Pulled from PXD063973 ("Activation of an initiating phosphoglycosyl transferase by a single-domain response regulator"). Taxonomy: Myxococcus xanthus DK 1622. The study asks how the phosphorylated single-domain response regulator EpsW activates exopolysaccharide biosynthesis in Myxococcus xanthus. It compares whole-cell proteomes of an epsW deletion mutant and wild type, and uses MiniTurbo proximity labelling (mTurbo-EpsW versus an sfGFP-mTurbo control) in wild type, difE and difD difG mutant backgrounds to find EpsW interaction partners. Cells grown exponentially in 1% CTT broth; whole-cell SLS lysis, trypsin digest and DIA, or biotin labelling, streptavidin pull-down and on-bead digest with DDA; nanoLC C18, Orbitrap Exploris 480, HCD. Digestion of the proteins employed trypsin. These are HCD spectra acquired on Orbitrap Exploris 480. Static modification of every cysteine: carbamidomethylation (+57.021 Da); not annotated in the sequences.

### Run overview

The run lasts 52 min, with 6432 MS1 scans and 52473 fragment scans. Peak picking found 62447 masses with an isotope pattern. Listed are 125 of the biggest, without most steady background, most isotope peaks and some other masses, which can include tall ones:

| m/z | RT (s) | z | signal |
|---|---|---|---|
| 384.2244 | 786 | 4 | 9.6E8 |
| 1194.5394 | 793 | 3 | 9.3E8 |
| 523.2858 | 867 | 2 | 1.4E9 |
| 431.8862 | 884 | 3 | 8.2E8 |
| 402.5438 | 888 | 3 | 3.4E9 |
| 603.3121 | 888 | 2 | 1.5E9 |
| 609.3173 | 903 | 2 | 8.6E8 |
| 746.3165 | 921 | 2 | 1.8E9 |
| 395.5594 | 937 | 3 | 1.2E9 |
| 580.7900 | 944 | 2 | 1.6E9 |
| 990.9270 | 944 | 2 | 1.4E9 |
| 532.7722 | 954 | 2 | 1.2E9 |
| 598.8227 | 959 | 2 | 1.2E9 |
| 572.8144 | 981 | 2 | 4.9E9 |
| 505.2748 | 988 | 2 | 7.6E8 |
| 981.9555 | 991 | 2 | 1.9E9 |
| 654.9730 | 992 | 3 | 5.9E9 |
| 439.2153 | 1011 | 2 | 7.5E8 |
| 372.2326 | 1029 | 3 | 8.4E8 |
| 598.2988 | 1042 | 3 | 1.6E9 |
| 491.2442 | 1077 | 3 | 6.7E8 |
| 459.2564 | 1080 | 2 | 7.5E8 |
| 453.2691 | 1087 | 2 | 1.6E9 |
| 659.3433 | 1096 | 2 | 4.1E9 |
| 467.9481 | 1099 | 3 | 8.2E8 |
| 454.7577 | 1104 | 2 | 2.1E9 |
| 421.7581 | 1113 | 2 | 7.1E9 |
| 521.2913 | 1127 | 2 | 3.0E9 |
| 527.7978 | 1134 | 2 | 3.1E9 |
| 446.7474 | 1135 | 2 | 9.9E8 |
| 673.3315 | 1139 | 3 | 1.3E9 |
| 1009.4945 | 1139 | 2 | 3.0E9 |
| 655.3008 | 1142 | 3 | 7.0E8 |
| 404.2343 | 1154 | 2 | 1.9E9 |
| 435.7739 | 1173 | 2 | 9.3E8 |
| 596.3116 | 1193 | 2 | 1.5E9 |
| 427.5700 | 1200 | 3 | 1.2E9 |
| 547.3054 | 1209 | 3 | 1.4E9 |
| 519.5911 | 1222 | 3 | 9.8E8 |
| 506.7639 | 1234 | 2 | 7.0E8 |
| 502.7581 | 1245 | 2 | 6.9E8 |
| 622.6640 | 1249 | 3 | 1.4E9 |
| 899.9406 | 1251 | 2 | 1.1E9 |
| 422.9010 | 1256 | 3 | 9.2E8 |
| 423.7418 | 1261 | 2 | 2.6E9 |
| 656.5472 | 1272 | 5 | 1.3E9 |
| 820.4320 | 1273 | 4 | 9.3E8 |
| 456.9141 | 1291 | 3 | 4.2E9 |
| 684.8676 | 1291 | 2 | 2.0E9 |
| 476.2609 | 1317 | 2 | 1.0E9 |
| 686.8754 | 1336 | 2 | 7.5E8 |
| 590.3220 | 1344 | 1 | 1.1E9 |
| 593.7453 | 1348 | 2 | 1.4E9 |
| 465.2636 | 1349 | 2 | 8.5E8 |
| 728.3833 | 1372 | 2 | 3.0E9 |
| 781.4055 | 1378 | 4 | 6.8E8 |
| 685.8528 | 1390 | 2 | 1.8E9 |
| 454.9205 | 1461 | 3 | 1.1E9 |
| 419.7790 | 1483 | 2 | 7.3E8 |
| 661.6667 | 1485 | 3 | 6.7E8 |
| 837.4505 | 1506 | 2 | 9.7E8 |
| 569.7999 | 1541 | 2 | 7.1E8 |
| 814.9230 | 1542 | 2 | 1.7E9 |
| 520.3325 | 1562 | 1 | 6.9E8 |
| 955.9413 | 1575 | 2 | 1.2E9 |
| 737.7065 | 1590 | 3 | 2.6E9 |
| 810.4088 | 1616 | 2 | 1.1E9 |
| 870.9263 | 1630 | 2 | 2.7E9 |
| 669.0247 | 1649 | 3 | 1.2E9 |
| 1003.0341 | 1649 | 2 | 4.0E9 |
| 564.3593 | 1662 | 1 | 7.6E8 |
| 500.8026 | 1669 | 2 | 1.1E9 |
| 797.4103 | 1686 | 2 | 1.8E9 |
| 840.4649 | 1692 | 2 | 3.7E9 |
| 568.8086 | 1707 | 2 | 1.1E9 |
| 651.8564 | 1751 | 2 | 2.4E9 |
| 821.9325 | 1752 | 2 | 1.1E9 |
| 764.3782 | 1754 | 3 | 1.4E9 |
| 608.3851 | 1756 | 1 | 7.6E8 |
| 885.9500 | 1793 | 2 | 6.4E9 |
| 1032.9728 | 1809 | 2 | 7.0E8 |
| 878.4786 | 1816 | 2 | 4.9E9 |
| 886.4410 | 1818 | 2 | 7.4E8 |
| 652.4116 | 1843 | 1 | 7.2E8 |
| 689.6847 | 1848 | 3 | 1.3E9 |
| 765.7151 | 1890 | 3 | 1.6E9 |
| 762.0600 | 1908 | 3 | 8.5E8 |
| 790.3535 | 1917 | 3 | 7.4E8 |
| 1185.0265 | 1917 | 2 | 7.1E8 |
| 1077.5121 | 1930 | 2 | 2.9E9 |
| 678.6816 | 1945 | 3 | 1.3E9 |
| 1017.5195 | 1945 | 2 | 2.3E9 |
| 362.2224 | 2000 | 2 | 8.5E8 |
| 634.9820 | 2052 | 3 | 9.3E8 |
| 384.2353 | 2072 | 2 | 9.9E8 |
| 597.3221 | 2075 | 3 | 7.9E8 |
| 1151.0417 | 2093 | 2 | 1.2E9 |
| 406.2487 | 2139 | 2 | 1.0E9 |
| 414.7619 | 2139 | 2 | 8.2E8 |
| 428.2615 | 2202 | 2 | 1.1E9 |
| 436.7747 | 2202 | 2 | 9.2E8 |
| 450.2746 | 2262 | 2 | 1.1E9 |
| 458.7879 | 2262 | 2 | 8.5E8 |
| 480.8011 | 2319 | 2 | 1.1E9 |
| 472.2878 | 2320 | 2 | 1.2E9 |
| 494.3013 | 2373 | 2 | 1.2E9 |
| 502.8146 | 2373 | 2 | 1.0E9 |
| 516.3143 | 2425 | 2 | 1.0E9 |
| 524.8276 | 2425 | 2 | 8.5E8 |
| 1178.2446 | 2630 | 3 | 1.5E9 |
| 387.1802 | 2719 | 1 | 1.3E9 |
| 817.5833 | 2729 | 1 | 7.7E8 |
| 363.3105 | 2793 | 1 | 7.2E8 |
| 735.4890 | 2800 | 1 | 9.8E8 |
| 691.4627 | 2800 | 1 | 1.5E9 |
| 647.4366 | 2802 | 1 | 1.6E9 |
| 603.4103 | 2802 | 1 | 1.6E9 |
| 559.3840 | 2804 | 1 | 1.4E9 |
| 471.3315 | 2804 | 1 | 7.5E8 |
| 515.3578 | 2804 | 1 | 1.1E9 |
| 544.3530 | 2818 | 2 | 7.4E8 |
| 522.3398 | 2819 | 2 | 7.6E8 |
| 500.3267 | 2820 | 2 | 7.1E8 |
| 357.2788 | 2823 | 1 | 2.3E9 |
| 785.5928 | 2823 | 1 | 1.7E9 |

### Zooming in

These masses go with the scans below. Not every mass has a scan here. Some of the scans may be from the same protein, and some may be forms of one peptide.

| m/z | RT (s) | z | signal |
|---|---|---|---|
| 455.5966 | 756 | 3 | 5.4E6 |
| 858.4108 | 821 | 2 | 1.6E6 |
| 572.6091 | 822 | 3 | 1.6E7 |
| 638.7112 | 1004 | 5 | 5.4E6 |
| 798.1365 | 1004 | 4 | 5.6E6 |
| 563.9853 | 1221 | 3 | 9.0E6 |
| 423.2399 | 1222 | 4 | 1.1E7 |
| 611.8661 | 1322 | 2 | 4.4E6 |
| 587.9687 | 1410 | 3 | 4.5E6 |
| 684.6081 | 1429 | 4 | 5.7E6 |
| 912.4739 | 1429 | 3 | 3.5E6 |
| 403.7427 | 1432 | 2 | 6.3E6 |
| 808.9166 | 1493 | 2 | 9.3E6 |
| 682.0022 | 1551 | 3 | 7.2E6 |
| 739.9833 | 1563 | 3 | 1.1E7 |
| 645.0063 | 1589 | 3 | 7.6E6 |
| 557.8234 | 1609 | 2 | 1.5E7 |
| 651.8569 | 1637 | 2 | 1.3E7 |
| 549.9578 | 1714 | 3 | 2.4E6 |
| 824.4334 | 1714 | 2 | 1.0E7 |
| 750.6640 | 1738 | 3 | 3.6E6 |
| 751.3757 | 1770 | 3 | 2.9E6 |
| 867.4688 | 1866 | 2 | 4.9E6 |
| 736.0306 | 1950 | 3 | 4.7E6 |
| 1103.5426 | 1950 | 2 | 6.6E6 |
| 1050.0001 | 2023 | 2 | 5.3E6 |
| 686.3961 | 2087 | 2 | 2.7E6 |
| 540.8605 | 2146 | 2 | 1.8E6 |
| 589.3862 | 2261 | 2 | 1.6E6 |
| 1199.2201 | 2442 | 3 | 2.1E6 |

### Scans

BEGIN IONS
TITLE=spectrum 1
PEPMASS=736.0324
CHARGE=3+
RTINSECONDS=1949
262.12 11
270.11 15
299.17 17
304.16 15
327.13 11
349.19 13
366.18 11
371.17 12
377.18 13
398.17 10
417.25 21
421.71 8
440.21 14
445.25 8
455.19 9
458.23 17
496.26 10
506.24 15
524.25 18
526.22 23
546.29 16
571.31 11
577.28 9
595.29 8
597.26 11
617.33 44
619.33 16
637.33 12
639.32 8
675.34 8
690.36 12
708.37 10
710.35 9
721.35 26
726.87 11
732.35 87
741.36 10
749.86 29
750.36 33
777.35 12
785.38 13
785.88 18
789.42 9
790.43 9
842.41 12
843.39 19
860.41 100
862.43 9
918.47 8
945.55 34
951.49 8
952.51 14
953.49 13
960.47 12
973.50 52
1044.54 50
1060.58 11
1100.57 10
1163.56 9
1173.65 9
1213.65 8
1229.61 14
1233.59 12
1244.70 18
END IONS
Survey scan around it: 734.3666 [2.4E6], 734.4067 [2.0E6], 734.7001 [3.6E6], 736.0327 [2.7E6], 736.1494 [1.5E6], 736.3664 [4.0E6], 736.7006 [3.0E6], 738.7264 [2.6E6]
Fragment matches:
ion	m/z
y2 +ER	304.16
y3 +L	417.25
y4 +E	546.29
y5 +A	617.33
y6 +D	732.35
y7 +Q	860.41
y8 +L	973.50
y9 +A	1044.54
y11 +GQ	1229.61
y13(2+) +PD	721.35
y14(2+) +G	749.86
y15(2+) +A	785.38
b4	377.18
b5 +F	524.25
b6 +I	637.33
b7 +A	708.37
b13	1233.59
y7-H2O	842.41
y7-NH3	843.39
y7-H2O(2+)	421.71
y14-NH3(2+)	741.36
b5-H2O	506.24
b6-H2O	619.33
b7-H2O	690.36
a4	349.19
a5	496.26
GPD internal	270.11
GPDG internal	327.13
AFF internal	366.18
PDGQ internal	398.17
y14(2+) isotope	750.36
y15(2+) isotope	785.88
Top hit: GTAFFIAGPDGQALQDAELER
Match confidence: confident, 99%
Source protein: Phosphoribosylformylglycinamidine synthase (purL, Q1D9V4)

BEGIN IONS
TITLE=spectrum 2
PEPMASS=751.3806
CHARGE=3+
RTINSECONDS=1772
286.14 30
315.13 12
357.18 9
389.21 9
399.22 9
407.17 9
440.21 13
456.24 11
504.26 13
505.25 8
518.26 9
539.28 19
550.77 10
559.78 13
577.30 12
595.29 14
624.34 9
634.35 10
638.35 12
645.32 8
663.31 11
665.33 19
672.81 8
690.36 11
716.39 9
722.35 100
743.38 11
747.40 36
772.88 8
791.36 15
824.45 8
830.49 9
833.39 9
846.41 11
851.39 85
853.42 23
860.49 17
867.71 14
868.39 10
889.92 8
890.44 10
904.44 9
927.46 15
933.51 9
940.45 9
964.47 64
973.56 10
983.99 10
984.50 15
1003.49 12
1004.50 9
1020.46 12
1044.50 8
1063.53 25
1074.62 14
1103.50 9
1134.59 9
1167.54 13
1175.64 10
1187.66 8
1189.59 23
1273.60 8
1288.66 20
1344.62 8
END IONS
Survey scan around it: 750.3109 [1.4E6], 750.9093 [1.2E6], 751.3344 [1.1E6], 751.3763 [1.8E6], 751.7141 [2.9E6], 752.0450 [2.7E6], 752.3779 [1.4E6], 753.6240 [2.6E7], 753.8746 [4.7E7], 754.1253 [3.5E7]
Fragment matches:
ion	m/z
y3 +VDR	389.21
y4 +E	518.26
y5 +F	665.33
y6 +G	722.35
y7 +E	851.39
y8 +I	964.47
y9 +V	1063.53
y10 +A	1134.59
y17(2+)	927.46
y18(2+) +L	983.99
b3 +EGV	286.14
b4 +L	399.22
b5 +G	456.24
b11(2+)	559.78
b12 +A	1189.59
b12(2+)	595.29
b13 +V	1288.66
y7-H2O	833.39
y14-H2O(2+)	772.88
y16-H2O(2+)	889.92
y16-NH3(2+)	890.44
b11-H2O(2+)	550.77
y18(2+) isotope	984.50
Top hit: EGVLGAYKDNAAVIEGFEVDR
Match confidence: confident, 98%
Source protein: Phosphoribosylformylglycinamidine synthase (purL, Q1D9V4)

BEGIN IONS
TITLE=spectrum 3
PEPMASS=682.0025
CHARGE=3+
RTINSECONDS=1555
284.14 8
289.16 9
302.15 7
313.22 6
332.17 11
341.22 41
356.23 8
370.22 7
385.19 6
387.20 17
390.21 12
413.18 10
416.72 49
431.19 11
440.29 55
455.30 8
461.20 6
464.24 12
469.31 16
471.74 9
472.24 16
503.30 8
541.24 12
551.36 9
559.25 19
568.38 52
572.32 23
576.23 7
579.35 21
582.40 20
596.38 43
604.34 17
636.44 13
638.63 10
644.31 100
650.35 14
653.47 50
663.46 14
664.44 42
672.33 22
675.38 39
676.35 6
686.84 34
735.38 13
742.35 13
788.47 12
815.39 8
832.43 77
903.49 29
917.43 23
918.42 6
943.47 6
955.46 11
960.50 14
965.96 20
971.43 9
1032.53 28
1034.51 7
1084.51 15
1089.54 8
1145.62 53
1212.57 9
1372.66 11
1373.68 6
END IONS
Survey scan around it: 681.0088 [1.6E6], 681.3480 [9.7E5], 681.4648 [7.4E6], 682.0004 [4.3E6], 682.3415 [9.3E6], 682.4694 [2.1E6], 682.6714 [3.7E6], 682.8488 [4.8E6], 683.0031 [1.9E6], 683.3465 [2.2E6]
Fragment matches:
ion	m/z
y3 +PDR	387.20
y5 +GK	572.32
y6 +Y	735.38
y7 +P	832.43
y7(2+)	416.72
y8 +Q	960.50
y9 +E	1089.54
y11 +PW	1372.66
y11(2+)	686.84
y13(2+) +EQ	815.39
y15(2+) +GF	917.43
y16(2+) +P	965.96
y16(3+)	644.31
b6	672.33
b8 +PW	955.46
b9 +E	1084.51
b10 +Q	1212.57
y8-H2O(2+)	471.74
y8-NH3(2+)	472.24
y12-NH3(2+)	742.35
PGF internal	302.15
PWE internal	413.18
PGFE internal	431.19
EQPW internal	541.24
PGFEQ internal	559.25
Top hit: IPGFEQPWEQPYGKPDR
Match confidence: confident, 99%
Source protein: Phosphoribosylformylglycinamidine synthase (purL, Q1D9V4)
Probably mixed in: AM[Oxidation]LEDIATLTGGR (2+), giving y3 289.16, b3 332.17, y4 390.21, b4 461.20, y5 503.30, b5 576.23, y6 604.34, y7 675.38, y8 788.47, y9 903.49, y10 1032.53, y11 1145.62

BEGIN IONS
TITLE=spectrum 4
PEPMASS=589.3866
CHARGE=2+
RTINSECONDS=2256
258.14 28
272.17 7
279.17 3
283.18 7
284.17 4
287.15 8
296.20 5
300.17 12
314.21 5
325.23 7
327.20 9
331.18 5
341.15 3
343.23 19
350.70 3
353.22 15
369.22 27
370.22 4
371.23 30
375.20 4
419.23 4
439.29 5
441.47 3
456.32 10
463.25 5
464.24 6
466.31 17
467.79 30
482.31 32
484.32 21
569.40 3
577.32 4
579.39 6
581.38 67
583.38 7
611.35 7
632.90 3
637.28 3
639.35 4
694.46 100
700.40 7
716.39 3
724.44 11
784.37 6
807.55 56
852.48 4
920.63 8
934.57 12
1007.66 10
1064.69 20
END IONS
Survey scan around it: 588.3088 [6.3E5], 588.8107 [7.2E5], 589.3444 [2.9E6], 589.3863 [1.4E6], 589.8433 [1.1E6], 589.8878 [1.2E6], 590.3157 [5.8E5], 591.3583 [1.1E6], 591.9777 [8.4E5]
Fragment matches:
ion	m/z
y2 +RP	272.17
y3 +P	369.22
y4 +L	482.31
y5 +V	581.38
y6 +L	694.46
y7 +L	807.55
y8 +L	920.63
y9 +S	1007.66
y10 +G	1064.69
b3 +IGS	258.14
b4 +L	371.23
b5 +L	484.32
b4-H2O	353.22
b5-H2O	466.31
b6-H2O	579.39
a4	343.23
a5	456.32
SLL-H2O internal	296.20
SLL internal	314.21
Top hit: IGSLLLVLPRP
Match confidence: confident, 99%
Source protein: Phosphoribosylformylglycinamidine synthase (purL, Q1D9V4)

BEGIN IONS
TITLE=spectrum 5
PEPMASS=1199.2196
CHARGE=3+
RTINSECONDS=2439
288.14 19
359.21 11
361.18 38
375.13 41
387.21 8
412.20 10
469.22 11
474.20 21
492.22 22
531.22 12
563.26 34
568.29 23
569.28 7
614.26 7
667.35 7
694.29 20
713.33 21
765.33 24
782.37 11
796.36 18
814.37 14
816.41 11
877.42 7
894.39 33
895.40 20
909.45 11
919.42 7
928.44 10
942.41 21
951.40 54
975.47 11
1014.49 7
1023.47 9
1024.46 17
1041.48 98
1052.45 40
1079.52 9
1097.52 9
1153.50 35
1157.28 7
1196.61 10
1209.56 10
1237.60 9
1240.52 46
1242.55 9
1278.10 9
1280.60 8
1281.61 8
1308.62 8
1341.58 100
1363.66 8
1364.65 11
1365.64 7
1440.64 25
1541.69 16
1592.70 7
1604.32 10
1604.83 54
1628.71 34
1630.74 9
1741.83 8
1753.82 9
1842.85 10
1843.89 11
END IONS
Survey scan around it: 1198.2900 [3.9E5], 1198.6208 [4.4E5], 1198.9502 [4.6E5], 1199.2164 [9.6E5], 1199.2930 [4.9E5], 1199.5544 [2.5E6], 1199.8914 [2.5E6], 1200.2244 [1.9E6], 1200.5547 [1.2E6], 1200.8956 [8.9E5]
Fragment matches:
ion	m/z
y3 +GER	361.18
y4 +M	492.22
y5 +A	563.26
y6 +M	694.29
y7 +A	765.33
y8 +E	894.39
y9 +G	951.40
y10 +T	1052.45
y11 +T	1153.50
y12 +S	1240.52
y13 +T	1341.58
y14 +V	1440.64
y15 +T	1541.69
y16 +S	1628.71
y17 +L	1741.83
y18 +T	1842.85
y25(2+)	1278.10
b3 +DQM	375.13
b4 +V	474.20
b5 +G	531.22
b8 +PWQ	942.41
b9 +V	1041.48
b11 +PV	1237.60
b12 +A	1308.62
b16	1753.82
b9-H2O	1023.47
b9-NH3	1024.46
MVG internal	288.14
PWQ internal	412.20
GPWQ internal	469.22
PVADCA internal	614.26
Top hit: DQMVGPWQVPVADCAVTLSTVTSTTGEAMAMGER
Match confidence: confident, 99%
Source protein: Phosphoribosylformylglycinamidine synthase (purL, Q1D9V4)

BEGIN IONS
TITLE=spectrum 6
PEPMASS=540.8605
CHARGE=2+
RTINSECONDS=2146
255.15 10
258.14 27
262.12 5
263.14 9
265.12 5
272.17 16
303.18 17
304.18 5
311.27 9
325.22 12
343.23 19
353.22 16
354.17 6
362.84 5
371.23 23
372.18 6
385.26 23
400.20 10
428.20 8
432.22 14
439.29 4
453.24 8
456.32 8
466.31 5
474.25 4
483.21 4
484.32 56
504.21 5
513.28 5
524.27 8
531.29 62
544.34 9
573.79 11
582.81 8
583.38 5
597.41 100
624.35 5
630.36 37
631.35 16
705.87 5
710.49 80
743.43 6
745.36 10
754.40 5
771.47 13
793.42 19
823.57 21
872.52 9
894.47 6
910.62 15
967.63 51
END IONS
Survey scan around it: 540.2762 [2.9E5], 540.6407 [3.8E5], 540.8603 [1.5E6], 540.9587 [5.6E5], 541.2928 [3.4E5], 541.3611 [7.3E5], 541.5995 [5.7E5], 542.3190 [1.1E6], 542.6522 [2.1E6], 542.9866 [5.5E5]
Against scan 4, this peptide measures about 97.05 Da lighter. Recurring here: scan 4's b3 and b4. Shifted by that mass: that scan's y3 to 272.17 (y2 here), y4 to 385.26 (y3 here), y5 to 484.32 (y4 here), y7 to 710.49 (y6 here), y8 to 823.57 (y7 here).
Fragment matches:
ion	m/z
y2 +PR	272.17
y3 +L	385.26
y4 +V	484.32
y6 +LL	710.49
y7 +L	823.57
y8 +S	910.62
y9 +G	967.63
b3 +IGS	258.14
b4 +L	371.23
y2-NH3	255.15
b4-H2O	353.22
b5-H2O	466.31
a4	343.23
Top hit: IGSLLLVLPR
Match confidence: confident, 99%
Source protein: Phosphoribosylformylglycinamidine synthase (purL, Q1D9V4)

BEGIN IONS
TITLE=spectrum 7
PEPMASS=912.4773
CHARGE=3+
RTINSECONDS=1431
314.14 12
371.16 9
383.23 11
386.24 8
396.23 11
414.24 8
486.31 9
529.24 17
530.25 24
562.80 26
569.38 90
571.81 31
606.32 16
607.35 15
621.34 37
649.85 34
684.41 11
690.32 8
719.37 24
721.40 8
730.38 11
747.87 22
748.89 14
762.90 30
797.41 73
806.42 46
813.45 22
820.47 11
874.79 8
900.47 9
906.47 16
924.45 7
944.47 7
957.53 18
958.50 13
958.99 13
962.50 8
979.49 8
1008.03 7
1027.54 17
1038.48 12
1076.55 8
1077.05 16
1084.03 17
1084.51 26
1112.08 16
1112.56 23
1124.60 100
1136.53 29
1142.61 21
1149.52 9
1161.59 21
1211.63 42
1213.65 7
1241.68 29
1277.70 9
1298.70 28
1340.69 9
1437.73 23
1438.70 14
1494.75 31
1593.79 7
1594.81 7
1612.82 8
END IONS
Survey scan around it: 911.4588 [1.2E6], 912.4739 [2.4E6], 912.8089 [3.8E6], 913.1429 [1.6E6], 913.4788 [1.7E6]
Fragment matches:
ion	m/z
y5	569.38
y6 +D	684.41
y7 +E	813.45
y9 +DV	1027.54
y10 +P	1124.60
y10(2+)	562.80
y11 +S	1211.63
y11(2+)	606.32
y12 +E	1340.69
y13 +P	1437.73
y13(2+)	719.37
y14 +G	1494.75
y14(2+)	747.87
y15(2+) +V	797.41
y19(2+)	1008.03
y20(2+) +H	1076.55
y21(2+) +A	1112.08
y22(2+) +V	1161.59
y26(3+)	874.79
b5	414.24
b8 +VAH	721.40
b9 +V	820.47
b10 +H	957.53
b12 +GQ	1142.61
b12(2+)	571.81
b13 +V	1241.68
b13(2+)	621.34
b14 +G	1298.70
b14(2+)	649.85
b16(2+) +PE	762.90
b17(2+) +S	806.42
b22(2+)	1084.03
b5-H2O	396.23
b17-NH3	1594.81
a5	386.24
parent-H2O(3+)	906.47
PES internal	314.14
GPES internal	371.16
y20(2+) isotope	1077.05
Top hit: LGGSVVAHVHGQVGPESPDVEDPALLR
Match confidence: confident, 99%
Source protein: Phosphoribosylformylglycinamidine synthase (purL, Q1D9V4)

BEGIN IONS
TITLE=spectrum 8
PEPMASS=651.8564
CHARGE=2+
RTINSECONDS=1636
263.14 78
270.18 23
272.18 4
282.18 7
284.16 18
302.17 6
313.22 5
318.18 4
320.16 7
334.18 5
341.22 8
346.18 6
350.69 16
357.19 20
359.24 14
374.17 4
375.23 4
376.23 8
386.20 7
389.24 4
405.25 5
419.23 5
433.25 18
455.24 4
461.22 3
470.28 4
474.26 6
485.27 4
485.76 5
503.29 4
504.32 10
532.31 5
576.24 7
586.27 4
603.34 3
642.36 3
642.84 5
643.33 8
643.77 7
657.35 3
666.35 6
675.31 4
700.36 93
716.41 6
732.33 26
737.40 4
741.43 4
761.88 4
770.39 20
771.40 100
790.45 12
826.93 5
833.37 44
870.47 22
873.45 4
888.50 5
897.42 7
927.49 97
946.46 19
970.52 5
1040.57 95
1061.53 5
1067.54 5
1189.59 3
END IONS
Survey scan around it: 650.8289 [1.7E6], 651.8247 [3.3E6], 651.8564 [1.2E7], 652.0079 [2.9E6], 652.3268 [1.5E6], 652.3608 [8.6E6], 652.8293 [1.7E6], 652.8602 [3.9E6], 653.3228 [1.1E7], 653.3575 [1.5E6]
Fragment matches:
ion	m/z
y3 +LAR	359.24
y4 +D	474.26
y6 +PE	700.36
y6(2+)	350.69
y7 +A	771.40
y7(2+)	386.20
y8 +V	870.47
y9 +G	927.49
y10 +L	1040.57
b2 +YV	263.14
b3 +L	376.23
b4 +G	433.25
b5 +V	532.31
a5	504.32
VLG internal	270.18
LGVA internal	341.22
Top hit: YVLGVAPEDLAR
Match confidence: confident, 99%
Source protein: Phosphoribosylformylglycinamidine synthase (purL, Q1D9V4)
Probably mixed in: LGWLTGVDDNGR (2+), giving y3 346.18, b3 357.19, y5 576.24, y6 675.31, y7 732.33, y8 833.37, y9 946.46

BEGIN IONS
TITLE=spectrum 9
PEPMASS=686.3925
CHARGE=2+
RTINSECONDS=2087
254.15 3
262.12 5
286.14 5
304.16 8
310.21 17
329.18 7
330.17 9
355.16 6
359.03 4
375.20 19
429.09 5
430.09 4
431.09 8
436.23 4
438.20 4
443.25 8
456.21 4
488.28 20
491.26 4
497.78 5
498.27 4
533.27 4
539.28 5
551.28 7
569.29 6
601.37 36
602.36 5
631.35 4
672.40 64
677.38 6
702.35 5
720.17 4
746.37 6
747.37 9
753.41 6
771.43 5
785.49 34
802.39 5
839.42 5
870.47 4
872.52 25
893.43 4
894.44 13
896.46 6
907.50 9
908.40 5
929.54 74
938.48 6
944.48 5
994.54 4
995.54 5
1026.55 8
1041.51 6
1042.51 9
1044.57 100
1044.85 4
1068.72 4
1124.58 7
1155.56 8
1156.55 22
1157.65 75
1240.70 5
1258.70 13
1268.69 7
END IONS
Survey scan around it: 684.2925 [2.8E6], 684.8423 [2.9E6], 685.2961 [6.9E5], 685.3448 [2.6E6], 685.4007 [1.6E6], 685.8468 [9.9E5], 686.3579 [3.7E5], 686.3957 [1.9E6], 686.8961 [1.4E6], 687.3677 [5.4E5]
Fragment matches:
ion	m/z
y2 +ER	304.16
y3 +A	375.20
y4 +L	488.28
y5 +L	601.37
y6 +A	672.40
y7 +L	785.49
y8 +S	872.52
y9 +G	929.54
y10 +D	1044.57
y11 +L	1157.65
y12 +T	1258.70
b4	443.25
b8	771.43
y10-H2O	1026.55
y12-H2O	1240.70
b3-H2O	310.21
b6-H2O	569.29
b8-H2O	753.41
GSLA internal	329.18
Top hit: LTLDGSLALLAER
Match confidence: confident, 99%
Source protein: Phosphoribosylformylglycinamidine synthase (purL, Q1D9V4)

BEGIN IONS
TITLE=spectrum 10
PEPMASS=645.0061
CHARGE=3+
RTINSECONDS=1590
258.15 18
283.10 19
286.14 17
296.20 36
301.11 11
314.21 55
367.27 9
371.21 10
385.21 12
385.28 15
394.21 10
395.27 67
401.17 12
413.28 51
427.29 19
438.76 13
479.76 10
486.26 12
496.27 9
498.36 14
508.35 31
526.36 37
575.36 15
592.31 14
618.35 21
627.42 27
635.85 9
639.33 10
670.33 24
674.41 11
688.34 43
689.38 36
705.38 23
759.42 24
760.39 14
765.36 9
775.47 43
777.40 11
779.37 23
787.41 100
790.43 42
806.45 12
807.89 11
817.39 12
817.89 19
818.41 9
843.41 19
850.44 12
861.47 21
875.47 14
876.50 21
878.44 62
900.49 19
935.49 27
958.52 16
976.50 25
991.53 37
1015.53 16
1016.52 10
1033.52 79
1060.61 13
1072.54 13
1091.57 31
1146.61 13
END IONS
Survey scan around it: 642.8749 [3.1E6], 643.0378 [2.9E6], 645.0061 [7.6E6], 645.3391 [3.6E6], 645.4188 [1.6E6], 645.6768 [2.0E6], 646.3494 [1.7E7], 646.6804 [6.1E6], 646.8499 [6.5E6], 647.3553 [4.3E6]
Fragment matches:
ion	m/z
y5	618.35
y6 +A	689.38
y7 +T	790.43
y8 +A	861.47
y9 +D	976.50
y10 +G	1033.52
y11 +L	1146.61
b6	688.34
b7 +V	787.41
b7(2+)	394.21
b8 +L	900.49
b10 +GD	1072.54
b6-H2O	670.33
b7-H2O(2+)	385.21
a7	759.42
parent-NH3(3+)	639.33
LGD internal	286.14
Top hit: ERAPFSVLGDATAEQTLK
Match confidence: fairly confident, 90%
Source protein: Phosphoribosylformylglycinamidine synthase (purL, Q1D9V4)

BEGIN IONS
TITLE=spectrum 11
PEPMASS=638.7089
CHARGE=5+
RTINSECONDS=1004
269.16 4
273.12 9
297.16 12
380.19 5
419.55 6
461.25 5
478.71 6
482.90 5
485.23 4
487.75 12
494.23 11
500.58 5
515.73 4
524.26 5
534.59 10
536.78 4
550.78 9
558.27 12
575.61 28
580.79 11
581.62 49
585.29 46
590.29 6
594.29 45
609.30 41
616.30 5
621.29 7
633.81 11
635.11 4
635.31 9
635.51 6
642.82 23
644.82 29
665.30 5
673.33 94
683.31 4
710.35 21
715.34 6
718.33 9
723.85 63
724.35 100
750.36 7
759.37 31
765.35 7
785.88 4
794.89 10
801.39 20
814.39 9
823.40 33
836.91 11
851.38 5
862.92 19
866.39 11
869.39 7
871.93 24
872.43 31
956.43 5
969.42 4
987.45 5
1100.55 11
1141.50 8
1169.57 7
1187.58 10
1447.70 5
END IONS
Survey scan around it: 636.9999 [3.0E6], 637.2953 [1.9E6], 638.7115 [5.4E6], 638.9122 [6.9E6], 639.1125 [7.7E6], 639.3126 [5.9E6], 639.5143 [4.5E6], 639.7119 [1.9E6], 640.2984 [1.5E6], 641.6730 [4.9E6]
Fragment matches:
ion	m/z
y5	461.25
y6 +E	590.29
y9(2+) +IRD	487.75
y11(2+) +GE	580.79
y12(2+) +G	609.30
y13(2+) +A	644.82
y14(2+) +G	673.33
y15(2+) +T	723.85
y15(3+)	482.90
y16(2+) +A	759.37
y17(2+) +A	794.89
y18(2+) +G	823.40
y19(2+) +P	871.93
y19(3+)	581.62
b6	718.33
b9(2+) +PTA	494.23
b10 +I	1100.55
b10(2+)	550.78
b11 +S	1187.58
b11(2+)	594.29
b12(2+) +P	642.82
b13 +Y	1447.70
b13(2+)	724.35
b15(2+) +PG	801.39
b15(3+)	534.59
b16(2+) +A	836.91
b16(3+)	558.27
b17(2+) +A	872.43
y16-H2O(2+)	750.36
y17-H2O(2+)	785.88
y18-H2O(2+)	814.39
y19-H2O(2+)	862.92
b9-H2O(2+)	485.23
b11-H2O	1169.57
b11-H2O(2+)	585.29
b12-H2O(2+)	633.81
b13-H2O(2+)	715.34
parent-H2O(5+)	635.11
parent-NH3(5+)	635.31
PGAA internal	297.16
parent-NH3(5+) isotope	635.51
Top hit: VETHNHPTAISPYPGAATGAGGEIRDEGATGR
Match confidence: confident, 99%
Source protein: Phosphoribosylformylglycinamidine synthase (purL, Q1D9V4)

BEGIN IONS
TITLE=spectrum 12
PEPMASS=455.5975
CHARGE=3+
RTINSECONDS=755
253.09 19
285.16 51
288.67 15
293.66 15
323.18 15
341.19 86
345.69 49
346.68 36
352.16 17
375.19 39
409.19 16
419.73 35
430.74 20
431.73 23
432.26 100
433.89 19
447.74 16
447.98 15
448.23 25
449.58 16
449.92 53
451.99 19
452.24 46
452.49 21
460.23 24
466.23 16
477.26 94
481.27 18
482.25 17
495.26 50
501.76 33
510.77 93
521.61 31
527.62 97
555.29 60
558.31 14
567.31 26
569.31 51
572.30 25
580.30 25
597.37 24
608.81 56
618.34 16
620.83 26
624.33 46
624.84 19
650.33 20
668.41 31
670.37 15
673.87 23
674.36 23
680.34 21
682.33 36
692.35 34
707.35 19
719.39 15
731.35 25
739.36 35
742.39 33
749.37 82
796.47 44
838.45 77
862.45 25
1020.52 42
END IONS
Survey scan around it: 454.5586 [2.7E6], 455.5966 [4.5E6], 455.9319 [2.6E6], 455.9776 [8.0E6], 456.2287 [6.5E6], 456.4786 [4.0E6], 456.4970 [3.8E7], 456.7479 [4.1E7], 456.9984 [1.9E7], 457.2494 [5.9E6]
Fragment matches:
ion	m/z
y4	432.26
y5 +H	569.31
y5(2+)	285.16
b5	597.37
b6 +A	668.41
b7 +Q	796.47
y6-NH3	680.34
y11-NH3(2+)	624.84
parent-NH3(3+)	449.92
Top hit: VREVLAQHGLSR
Match confidence: fairly confident, 90%
Source protein: Phosphoribosylformylglycinamidine synthase (purL, Q1D9V4)
Probably mixed in: NKPHVNIGTIGHVDHGK (4+), giving y3 341.19, b4 477.26, y5 555.29, y6 692.35, y7 749.37, y8 862.45, y10 1020.52

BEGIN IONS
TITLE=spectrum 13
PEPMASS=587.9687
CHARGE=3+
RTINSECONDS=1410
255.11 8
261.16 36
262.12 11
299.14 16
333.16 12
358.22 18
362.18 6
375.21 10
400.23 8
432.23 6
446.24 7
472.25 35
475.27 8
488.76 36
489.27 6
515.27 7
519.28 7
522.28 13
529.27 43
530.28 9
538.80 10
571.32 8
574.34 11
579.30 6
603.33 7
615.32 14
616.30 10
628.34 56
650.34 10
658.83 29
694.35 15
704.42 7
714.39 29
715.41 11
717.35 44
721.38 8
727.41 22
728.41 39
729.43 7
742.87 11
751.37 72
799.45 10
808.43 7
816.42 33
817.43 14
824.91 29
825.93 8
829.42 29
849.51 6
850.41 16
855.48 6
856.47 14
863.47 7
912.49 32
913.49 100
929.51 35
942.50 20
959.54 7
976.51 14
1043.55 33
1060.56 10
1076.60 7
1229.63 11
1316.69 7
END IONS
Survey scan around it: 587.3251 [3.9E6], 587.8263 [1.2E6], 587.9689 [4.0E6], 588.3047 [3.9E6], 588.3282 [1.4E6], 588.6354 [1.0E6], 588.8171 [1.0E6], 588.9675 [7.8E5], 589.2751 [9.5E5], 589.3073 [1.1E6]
Fragment matches:
ion	m/z
y4	529.27
y6 +GK	714.39
y7 +D	829.42
y8 +I	942.50
y9 +T	1043.55
y9(2+)	522.28
y10 +W	1229.63
y10(2+)	615.32
y11(2+) +S	658.83
y12(2+) +A	694.35
y13(2+) +N	751.37
y14(2+) +F	824.91
b2 +IF	261.16
b4 +NA	446.24
y13-NH3(2+)	742.87
FNA internal	333.16
Top hit: IFNASWTIDGKPQER
Match confidence: confident, 99%
Source protein: Phosphoribosylformylglycinamidine synthase (purL, Q1D9V4)

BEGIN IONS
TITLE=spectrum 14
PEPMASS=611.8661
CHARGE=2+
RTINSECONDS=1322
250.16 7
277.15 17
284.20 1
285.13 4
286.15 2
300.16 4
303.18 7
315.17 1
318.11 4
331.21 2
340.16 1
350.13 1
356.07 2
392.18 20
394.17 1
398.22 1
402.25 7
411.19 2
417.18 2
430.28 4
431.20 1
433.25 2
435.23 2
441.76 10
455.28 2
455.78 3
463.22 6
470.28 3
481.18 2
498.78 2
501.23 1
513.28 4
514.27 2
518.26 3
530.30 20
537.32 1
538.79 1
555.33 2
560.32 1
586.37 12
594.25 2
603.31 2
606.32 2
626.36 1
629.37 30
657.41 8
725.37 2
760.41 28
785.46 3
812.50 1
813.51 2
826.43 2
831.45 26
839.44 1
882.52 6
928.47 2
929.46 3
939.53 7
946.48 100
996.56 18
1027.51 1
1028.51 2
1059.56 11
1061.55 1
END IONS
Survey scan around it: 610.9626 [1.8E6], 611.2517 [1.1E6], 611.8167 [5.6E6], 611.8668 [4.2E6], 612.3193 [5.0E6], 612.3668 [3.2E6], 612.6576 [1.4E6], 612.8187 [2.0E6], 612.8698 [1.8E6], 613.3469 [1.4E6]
Fragment matches:
ion	m/z
y3 +VGR	331.21
y4 +V	430.28
y6 +GV	586.37
y7 +A	657.41
y8 +Q	785.46
y9 +P	882.52
y9(2+)	441.76
y10(2+) +G	470.28
y11 +G	996.56
y11(2+)	498.78
y12(2+) +L	555.33
b3 +LLG	284.20
y9-NH3(2+)	433.25
Top hit: LLGGPQAGVVVGR
Match confidence: confident, 99%
Source protein: L-seryl-tRNA(Sec) selenium transferase (selA, Q1D729)
Probably mixed in: YLDAMVQVQR (2+), giving b2 277.15, y2 303.18, b3 392.18, y3 402.25, b4 463.22, y4 530.30, y5 629.37, y6 760.41, y7 831.45, y8 946.48, y9 1059.56

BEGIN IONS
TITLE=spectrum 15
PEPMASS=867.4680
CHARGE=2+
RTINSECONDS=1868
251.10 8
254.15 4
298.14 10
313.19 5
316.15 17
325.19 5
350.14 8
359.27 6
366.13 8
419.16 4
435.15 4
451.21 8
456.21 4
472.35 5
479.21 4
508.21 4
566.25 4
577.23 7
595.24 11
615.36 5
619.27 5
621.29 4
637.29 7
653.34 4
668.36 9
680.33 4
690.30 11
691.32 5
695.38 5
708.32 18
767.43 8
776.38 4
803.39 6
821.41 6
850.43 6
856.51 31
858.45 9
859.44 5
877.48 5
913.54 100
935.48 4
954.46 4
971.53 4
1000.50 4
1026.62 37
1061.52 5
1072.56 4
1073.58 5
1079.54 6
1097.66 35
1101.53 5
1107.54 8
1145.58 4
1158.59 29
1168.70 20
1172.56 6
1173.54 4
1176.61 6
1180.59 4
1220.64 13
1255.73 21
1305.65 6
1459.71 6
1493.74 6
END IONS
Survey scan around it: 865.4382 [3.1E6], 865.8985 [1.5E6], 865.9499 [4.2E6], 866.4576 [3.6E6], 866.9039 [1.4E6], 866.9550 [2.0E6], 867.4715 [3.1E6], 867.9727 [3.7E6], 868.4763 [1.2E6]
Fragment matches:
ion	m/z
y3 +LVK	359.27
y4 +L	472.35
y8	856.51
y9 +G	913.54
y10 +L	1026.62
y11 +A	1097.66
y12 +A	1168.70
y13 +S	1255.73
b3 +LSD	316.15
b4 +Y	479.21
b5 +S	566.25
b6 +A	637.29
b7 +A	708.32
b8 +L	821.41
b3-H2O	298.14
b6-H2O	619.27
b7-H2O	690.30
b8-H2O	803.39
b12-H2O	1173.54
a7	680.33
YS internal	251.10
AALG internal	313.19
SDY internal	366.13
Top hit: LSDYSAALGPESALLVK
Match confidence: confident, 99%
Source protein: L-seryl-tRNA(Sec) selenium transferase (selA, Q1D729)

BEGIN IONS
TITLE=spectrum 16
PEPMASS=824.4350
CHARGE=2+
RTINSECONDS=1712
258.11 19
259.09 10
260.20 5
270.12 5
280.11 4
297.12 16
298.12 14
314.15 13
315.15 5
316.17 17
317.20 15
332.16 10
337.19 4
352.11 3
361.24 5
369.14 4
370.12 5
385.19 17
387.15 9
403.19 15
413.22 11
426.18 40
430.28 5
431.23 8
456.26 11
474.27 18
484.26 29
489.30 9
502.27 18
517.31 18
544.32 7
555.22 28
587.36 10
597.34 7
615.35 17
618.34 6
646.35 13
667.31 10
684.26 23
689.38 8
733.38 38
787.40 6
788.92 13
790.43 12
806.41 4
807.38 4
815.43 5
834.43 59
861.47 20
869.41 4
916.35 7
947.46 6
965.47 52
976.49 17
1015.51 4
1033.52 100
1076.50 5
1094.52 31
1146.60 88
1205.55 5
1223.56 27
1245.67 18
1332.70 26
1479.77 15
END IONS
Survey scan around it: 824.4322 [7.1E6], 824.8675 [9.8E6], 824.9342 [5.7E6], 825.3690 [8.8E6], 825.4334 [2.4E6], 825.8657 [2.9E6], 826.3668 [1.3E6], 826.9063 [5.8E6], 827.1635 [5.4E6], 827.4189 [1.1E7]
Relative to scan 10, the neutral mass is about 285.14 Da lighter. Shared peaks include that scan's y5, y6, y7, y8, y9, y10 and y11. Moved by the same mass: scan 10's b7 to 502.27 (b5 here), b8 to 615.35 (b6 here), b10 to 787.40 (b8 here).
Fragment matches:
ion	m/z
y2 +LK	260.20
y3 +T	361.24
y4 +Q	489.30
y5 +E	618.34
y6 +A	689.38
y7 +T	790.43
y8 +A	861.47
y9 +D	976.49
y10 +G	1033.52
y11 +L	1146.60
y12 +V	1245.67
y13 +S	1332.70
y14 +F	1479.77
y15(2+) +P	788.92
b3 +APF	316.17
b5 +SV	502.27
b6 +L	615.35
b8 +GD	787.40
y10-H2O	1015.51
b4-H2O	385.19
b5-H2O	484.26
b6-H2O	597.34
a5	474.27
a6	587.36
parent-H2O(2+)	815.43
EQ internal	258.11
PFS-H2O internal	314.15
PFS internal	332.16
PFSV internal	431.23
PFSVL internal	544.32
Top hit: APFSVLGDATAEQTLK
Match confidence: confident, 99%
Source protein: Phosphoribosylformylglycinamidine synthase (purL, Q1D9V4)

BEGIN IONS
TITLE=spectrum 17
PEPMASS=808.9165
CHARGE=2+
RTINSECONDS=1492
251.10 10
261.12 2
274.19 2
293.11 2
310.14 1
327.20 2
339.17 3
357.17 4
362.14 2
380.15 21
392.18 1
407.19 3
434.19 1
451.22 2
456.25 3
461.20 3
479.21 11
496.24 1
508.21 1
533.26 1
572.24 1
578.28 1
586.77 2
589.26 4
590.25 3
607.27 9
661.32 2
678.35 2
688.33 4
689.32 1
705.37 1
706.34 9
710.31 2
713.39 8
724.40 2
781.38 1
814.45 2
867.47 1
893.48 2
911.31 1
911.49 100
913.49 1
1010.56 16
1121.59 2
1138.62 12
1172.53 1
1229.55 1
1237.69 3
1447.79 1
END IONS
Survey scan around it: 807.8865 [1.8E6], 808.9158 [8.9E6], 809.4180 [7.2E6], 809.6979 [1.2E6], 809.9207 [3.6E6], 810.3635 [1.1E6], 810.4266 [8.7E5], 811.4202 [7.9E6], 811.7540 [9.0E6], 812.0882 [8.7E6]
Fragment matches:
ion	m/z
y2 +VR	274.19
y7	713.39
y9 +PT	911.49
y9(2+)	456.25
y10 +V	1010.56
y11 +Q	1138.62
y12 +V	1237.69
b2 +SY	251.10
b3 +E	380.15
b4 +V	479.21
b5 +Q	607.27
b6 +V	706.34
y9-H2O	893.48
y11-NH3	1121.59
b3-H2O	362.14
b4-H2O	461.20
b5-H2O	589.26
b5-NH3	590.25
b6-H2O	688.33
a4	451.22
a6	678.35
YE internal	293.11
VQV internal	327.20
EVQ-H2O internal	339.17
EVQ internal	357.17
YEV internal	392.18
Top hit: SYEVQVPTPGGVEVR
Match confidence: confident, 99%
Source protein: Phosphoribosylformylglycinamidine synthase (purL, Q1D9V4)

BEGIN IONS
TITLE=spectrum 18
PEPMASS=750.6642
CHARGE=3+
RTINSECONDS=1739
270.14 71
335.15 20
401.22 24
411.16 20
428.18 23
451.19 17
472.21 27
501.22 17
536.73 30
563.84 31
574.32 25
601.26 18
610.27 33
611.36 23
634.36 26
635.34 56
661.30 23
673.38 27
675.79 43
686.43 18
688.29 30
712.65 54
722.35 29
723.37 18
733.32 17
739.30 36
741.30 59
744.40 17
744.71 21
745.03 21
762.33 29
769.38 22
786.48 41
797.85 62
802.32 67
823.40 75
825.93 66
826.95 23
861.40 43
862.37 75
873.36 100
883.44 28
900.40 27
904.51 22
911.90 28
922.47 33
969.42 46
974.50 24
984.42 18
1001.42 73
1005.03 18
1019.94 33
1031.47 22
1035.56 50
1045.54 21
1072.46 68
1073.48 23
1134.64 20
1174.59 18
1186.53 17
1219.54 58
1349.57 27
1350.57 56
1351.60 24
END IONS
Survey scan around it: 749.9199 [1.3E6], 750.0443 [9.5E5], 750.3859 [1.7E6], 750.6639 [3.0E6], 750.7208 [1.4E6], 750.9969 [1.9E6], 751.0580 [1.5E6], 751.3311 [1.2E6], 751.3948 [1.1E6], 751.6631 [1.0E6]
Fragment matches:
ion	m/z
y2 +CR	335.15
y3 +H	472.21
y4 +E	601.26
y5 +S	688.29
y6 +N	802.32
y7 +A	873.36
y8 +Q	1001.42
y9 +A	1072.46
y9(2+)	536.73
y10 +F	1219.54
y10(2+)	610.27
y11 +M	1350.57
y11(2+)	675.79
y12(2+) +M	741.30
y13(2+) +L	797.85
y14(2+) +E	862.37
y15(2+) +V	911.90
y16(2+) +D	969.42
y17(2+) +T	1019.94
y18(3+) +P	712.65
b4	428.18
b7 +VEL	769.38
b8 +M	900.40
b9 +M	1031.47
b4-NH3	411.16
Top hit: NPTDVELMMFAQANSEHCR
Match confidence: confident, 99%
Source protein: Phosphoribosylformylglycinamidine synthase (purL, Q1D9V4)

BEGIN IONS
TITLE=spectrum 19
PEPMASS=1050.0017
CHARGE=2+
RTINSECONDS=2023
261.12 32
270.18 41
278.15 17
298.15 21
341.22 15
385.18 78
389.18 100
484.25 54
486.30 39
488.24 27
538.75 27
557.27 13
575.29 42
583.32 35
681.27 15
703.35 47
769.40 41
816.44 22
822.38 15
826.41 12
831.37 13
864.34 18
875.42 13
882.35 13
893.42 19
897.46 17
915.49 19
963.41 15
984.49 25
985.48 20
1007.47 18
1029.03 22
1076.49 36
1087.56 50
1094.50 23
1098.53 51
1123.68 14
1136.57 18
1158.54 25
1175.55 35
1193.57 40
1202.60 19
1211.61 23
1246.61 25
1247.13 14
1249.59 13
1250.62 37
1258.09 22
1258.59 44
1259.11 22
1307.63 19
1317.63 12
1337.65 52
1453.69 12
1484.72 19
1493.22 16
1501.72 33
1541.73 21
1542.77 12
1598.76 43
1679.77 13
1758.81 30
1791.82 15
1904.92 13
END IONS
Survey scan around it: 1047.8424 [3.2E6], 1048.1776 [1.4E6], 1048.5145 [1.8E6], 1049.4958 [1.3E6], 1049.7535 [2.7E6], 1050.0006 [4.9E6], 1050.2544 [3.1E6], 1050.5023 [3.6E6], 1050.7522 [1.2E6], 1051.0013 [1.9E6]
Fragment matches:
ion	m/z
y6	575.29
y8 +GA	703.35
y9 +L	816.44
y10 +V	915.49
y12 +GD	1087.56
y13 +Y	1250.62
y14 +S	1337.65
y15 +F	1484.72
y16 +G	1541.73
y17 +G	1598.76
y18 +C	1758.81
b3 +GVL	270.18
b4 +A	341.22
b15	1453.69
b9-H2O	831.37
Top hit: GVLACGGFSYGDVLGAGGGWAK
Match confidence: confident, 99%
Source protein: Phosphoribosylformylglycinamidine synthase (purL, Q1D9V4)

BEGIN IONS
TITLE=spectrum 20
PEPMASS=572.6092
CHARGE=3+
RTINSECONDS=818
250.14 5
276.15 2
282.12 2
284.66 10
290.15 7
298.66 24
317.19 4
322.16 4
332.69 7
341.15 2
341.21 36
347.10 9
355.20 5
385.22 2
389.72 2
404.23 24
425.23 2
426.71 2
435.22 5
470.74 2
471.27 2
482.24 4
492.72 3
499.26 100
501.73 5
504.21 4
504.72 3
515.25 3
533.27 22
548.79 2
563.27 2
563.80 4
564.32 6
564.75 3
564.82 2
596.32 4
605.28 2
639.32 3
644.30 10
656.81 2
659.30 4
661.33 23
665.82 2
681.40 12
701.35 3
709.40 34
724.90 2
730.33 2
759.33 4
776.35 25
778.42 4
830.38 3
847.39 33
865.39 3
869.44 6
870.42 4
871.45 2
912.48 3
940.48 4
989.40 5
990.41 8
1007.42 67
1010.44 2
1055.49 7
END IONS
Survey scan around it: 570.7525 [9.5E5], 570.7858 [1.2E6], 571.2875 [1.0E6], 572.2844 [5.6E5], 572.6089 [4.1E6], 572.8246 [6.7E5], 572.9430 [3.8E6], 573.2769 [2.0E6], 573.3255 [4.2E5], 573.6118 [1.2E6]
Fragment matches:
ion	m/z
y3 +AAR	317.19
y4 +S	404.23
y5 +E	533.27
y6 +Q	661.33
y7 +D	776.35
y8 +A	847.39
y9 +C	1007.42
y9(2+)	504.21
b3 +LRD	385.22
b4 +N	499.26
b4(2+)	250.14
b5 +P	596.32
b5(2+)	298.66
b6 +I	709.40
b6(2+)	355.20
b7 +C	869.44
b7(2+)	435.22
b8 +A	940.48
b8(2+)	470.74
b9 +D	1055.49
b11(2+) +QE	656.81
y5-H2O	515.25
y6-NH3	644.30
y6-H2O(2+)	322.16
y7-NH3	759.33
y9-NH3	990.41
b4-NH3	482.24
b5-NH3(2+)	290.15
b7-NH3(2+)	426.71
a4	471.27
a6	681.40
a8	912.48
CAD internal	347.10
Top hit: LRDNPICADQESAAR
Match confidence: confident, 99%
Source protein: Phosphoribosylformylglycinamidine synthase (purL, Q1D9V4)

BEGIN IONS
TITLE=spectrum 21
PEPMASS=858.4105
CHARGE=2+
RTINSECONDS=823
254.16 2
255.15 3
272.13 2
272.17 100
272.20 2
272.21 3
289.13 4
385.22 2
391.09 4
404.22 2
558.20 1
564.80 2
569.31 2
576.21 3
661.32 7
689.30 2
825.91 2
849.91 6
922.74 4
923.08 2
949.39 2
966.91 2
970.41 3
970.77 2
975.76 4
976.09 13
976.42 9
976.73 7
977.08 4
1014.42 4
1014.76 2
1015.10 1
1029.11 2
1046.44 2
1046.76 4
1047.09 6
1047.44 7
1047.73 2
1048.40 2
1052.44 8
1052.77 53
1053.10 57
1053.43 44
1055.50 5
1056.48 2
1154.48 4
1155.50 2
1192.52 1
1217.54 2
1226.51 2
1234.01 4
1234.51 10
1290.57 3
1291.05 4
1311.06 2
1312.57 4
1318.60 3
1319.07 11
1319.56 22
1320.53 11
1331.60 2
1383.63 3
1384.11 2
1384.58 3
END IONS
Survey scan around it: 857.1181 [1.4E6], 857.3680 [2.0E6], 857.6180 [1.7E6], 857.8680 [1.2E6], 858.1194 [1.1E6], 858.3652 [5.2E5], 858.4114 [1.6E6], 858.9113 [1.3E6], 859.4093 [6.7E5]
The same neutral mass as scan 20, at another charge and at about the same time. Shared peaks include that scan's b3, b9, y4 and y6.
Fragment matches:
ion	m/z
y4	404.22
y6 +QE	661.32
y12	1331.60
b3 +LRD	385.22
b9	1055.50
Top hit: LRDNPICADQESAAR
Match confidence: fairly confident, 90%
Source protein: Phosphoribosylformylglycinamidine synthase (purL, Q1D9V4)

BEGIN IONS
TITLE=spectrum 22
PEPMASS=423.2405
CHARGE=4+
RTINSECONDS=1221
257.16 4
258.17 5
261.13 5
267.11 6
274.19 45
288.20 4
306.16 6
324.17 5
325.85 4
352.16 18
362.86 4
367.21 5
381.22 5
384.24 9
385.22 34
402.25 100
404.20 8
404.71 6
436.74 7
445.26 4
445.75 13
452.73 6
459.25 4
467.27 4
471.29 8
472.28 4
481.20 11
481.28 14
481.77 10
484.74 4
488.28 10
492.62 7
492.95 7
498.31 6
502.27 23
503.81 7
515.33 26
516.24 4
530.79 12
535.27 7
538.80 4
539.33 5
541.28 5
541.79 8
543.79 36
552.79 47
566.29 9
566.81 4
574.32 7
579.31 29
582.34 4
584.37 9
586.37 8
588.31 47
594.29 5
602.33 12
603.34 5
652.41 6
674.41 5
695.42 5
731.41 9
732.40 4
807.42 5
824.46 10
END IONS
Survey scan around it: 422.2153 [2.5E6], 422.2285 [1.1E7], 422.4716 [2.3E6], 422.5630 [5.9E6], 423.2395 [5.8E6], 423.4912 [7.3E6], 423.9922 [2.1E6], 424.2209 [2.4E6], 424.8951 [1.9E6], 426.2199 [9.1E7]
Fragment matches:
ion	m/z
y2 +VR	274.19
y3 +Q	402.25
y4 +L	515.33
y4(2+)	258.17
y5 +A	586.37
y13(3+)	492.62
b3 +DVH	352.16
b4 +E	481.20
b5 +L	594.29
b7 +GR	807.42
b8(2+) +P	452.73
b9(2+) +V	502.27
b10(2+) +T	552.79
b11(2+) +A	588.31
y2-NH3	257.16
y3-H2O	384.24
y3-NH3	385.22
y4-NH3	498.31
b10-H2O(2+)	543.79
b11-H2O(2+)	579.31
a3	324.17
a5	566.29
HE internal	267.11
y13(3+) isotope	492.95
Top hit: DVHELGRPVTALQVR
Match confidence: confident, 99%
Source protein: Phosphoribosylformylglycinamidine synthase (purL, Q1D9V4)

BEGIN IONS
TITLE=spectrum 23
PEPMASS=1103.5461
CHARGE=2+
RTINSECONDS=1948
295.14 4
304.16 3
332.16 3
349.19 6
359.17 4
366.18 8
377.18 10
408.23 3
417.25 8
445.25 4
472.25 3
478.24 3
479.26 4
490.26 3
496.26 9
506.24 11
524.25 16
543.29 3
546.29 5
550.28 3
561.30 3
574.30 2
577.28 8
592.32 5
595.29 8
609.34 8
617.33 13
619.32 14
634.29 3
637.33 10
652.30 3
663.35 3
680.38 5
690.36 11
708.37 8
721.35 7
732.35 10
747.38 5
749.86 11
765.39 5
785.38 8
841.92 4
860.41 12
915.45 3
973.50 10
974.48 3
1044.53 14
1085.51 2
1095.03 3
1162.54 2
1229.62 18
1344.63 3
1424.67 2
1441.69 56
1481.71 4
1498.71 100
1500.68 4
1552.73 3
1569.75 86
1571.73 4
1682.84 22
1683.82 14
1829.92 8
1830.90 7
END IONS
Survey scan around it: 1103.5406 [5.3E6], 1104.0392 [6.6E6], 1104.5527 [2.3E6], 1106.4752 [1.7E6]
Same neutral mass as scan 1, at another charge and at about the same time. Shared peaks include that scan's y6, y7, y8, y9, y11, y13(2+), y14(2+) and y15(2+).
Fragment matches:
ion	m/z
y2 +ER	304.16
y3 +L	417.25
y4 +E	546.29
y5 +A	617.33
y6 +D	732.35
y7 +Q	860.41
y8 +L	973.50
y9 +A	1044.53
y11 +GQ	1229.62
y12 +D	1344.63
y13 +P	1441.69
y13(2+)	721.35
y14 +G	1498.71
y14(2+)	749.86
y15 +A	1569.75
y15(2+)	785.38
y16 +I	1682.84
y16(2+)	841.92
y17 +F	1829.92
b4	377.18
b5 +F	524.25
b6 +I	637.33
b7 +A	708.37
b8 +G	765.39
b12	1162.54
y13-NH3	1424.67
y15-NH3	1552.73
b4-H2O	359.17
b5-H2O	506.24
b6-H2O	619.32
b7-H2O	690.36
b8-H2O	747.38
a4	349.19
a5	496.26
a6	609.34
a7	680.38
parent-NH3(2+)	1095.03
FF internal	295.14
AFF internal	366.18
FFI internal	408.23
AFFI internal	479.26
Top hit: GTAFFIAGPDGQALQDAELER
Match confidence: confident, 99%
Source protein: Phosphoribosylformylglycinamidine synthase (purL, Q1D9V4)

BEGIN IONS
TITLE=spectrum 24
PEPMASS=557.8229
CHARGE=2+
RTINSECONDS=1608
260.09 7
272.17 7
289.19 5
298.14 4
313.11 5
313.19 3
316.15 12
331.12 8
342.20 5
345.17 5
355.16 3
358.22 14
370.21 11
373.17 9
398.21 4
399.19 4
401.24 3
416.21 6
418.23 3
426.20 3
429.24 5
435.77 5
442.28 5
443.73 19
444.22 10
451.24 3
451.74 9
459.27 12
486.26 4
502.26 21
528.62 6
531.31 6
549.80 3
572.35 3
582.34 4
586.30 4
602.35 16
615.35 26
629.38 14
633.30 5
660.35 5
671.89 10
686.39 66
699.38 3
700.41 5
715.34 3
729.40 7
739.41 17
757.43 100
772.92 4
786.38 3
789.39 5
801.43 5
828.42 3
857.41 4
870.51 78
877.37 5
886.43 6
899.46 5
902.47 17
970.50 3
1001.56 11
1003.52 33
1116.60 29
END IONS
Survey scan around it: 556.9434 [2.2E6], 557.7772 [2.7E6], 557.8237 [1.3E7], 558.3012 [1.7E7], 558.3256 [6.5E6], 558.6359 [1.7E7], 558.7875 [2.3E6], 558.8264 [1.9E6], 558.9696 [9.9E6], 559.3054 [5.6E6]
Fragment matches:
ion	m/z
y4	459.27
y5 +L	572.35
y6 +G	629.38
y7 +G	686.39
y8 +A	757.43
y9 +I	870.51
y9(2+)	435.77
y10 +M	1001.56
b3 +IMI	358.22
Top hit: IMIAGGLGNIR
Match confidence: fairly confident, 90%
Not ruled out: IMLAGGIGNIR, doubtful, 5%
Source protein: Phosphoribosylformylglycinamidine synthase (purL, Q1D9V4)

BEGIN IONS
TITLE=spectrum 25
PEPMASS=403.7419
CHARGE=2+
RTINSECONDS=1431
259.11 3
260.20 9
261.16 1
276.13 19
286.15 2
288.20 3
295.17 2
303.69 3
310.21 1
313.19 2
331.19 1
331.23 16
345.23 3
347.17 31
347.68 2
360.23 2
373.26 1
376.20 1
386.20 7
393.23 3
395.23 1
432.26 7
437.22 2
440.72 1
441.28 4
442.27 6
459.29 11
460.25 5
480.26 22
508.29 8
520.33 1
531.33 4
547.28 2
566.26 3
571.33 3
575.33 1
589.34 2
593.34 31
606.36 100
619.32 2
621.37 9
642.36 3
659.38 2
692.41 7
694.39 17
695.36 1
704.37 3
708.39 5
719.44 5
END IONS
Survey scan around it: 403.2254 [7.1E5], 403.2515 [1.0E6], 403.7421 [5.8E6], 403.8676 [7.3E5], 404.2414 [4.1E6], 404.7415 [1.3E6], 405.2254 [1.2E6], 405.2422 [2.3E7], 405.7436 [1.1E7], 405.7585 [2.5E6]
Fragment matches:
ion	m/z
y2 +IK	260.20
y3 +A	331.23
y4 +Q	459.29
y5 +F	606.36
y5(2+)	303.69
y6 +L	719.44
y6(2+)	360.23
b5	547.28
y4-H2O	441.28
y4-NH3	442.27
y5-NH3	589.34
y5-NH3(2+)	295.17
b6-H2O	642.36
parent-NH3(2+)	395.23
LF internal	261.16
FQ internal	276.13
QAI internal	313.19
FQA internal	347.17
Top hit: SLFQAIK
Match confidence: confident, 99%
Source protein: Phosphoribosylformylglycinamidine synthase (purL, Q1D9V4)

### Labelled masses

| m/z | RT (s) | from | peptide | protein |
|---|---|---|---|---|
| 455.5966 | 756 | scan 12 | VREVLAQHGLSR | purL |
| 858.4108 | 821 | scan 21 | LRDNPICADQESAAR | purL |
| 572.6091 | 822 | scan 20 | LRDNPICADQESAAR | purL |
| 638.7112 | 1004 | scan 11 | VETHNHPTAISPYPGAATGAGGEIRDEGATGR | purL |
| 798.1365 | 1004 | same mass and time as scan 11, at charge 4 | VETHNHPTAISPYPGAATGAGGEIRDEGATGR | purL |
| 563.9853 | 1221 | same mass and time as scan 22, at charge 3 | DVHELGRPVTALQVR | purL |
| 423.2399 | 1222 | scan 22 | DVHELGRPVTALQVR | purL |
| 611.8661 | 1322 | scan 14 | LLGGPQAGVVVGR | selA |
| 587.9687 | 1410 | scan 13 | IFNASWTIDGKPQER | purL |
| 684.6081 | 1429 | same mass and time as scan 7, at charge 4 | LGGSVVAHVHGQVGPESPDVEDPALLR | purL |
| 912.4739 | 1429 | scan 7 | LGGSVVAHVHGQVGPESPDVEDPALLR | purL |
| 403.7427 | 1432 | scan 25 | SLFQAIK | purL |
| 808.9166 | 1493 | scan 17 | SYEVQVPTPGGVEVR | purL |
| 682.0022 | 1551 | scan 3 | IPGFEQPWEQPYGKPDR | purL |
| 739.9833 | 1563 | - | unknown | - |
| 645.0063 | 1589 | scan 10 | ERAPFSVLGDATAEQTLK | purL |
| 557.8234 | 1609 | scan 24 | IMIAGGLGNIR | purL |
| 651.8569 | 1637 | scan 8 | YVLGVAPEDLAR | purL |
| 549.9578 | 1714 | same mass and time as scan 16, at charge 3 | APFSVLGDATAEQTLK | purL |
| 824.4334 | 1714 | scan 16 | APFSVLGDATAEQTLK | purL |
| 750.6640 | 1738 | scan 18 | NPTDVELMMFAQANSEHCR | purL |
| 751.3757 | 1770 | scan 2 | EGVLGAYKDNAAVIEGFEVDR | purL |
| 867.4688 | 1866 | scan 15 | LSDYSAALGPESALLVK | selA |
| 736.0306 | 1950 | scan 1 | GTAFFIAGPDGQALQDAELER | purL |
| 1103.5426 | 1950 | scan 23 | GTAFFIAGPDGQALQDAELER | purL |
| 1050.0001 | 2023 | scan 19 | GVLACGGFSYGDVLGAGGGWAK | purL |
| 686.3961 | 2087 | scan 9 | LTLDGSLALLAER | purL |
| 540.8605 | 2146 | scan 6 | IGSLLLVLPR | purL |
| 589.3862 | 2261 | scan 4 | IGSLLLVLPRP | purL |
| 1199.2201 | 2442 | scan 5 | DQMVGPWQVPVADCAVTLSTVTSTTGEAMAMGER | purL |

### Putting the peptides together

- Scans 1, 2, 3, 4, 5, 6, 7, 8, 9, 10, 11, 12, 13, 16, 17, 18, 19, 20, 21, 22, 23, 24 and 25: 21 peptides of Phosphoribosylformylglycinamidine synthase (purL, Q1D9V4). These scans cover residues 70-80, 109-129, 203-221, 224-245, 253-273, 296-327, 345-361, 394-408, 414-424, 554-565, 573-590, 629-641, 669-702, 842-868, 943-969, 999-1013 and 1091-1112 of its 1299 residues.
- Scans 14 and 15: 2 peptides of L-seryl-tRNA(Sec) selenium transferase (selA, Q1D729). These scans cover residues 211-227 and 299-311 of its 465 residues.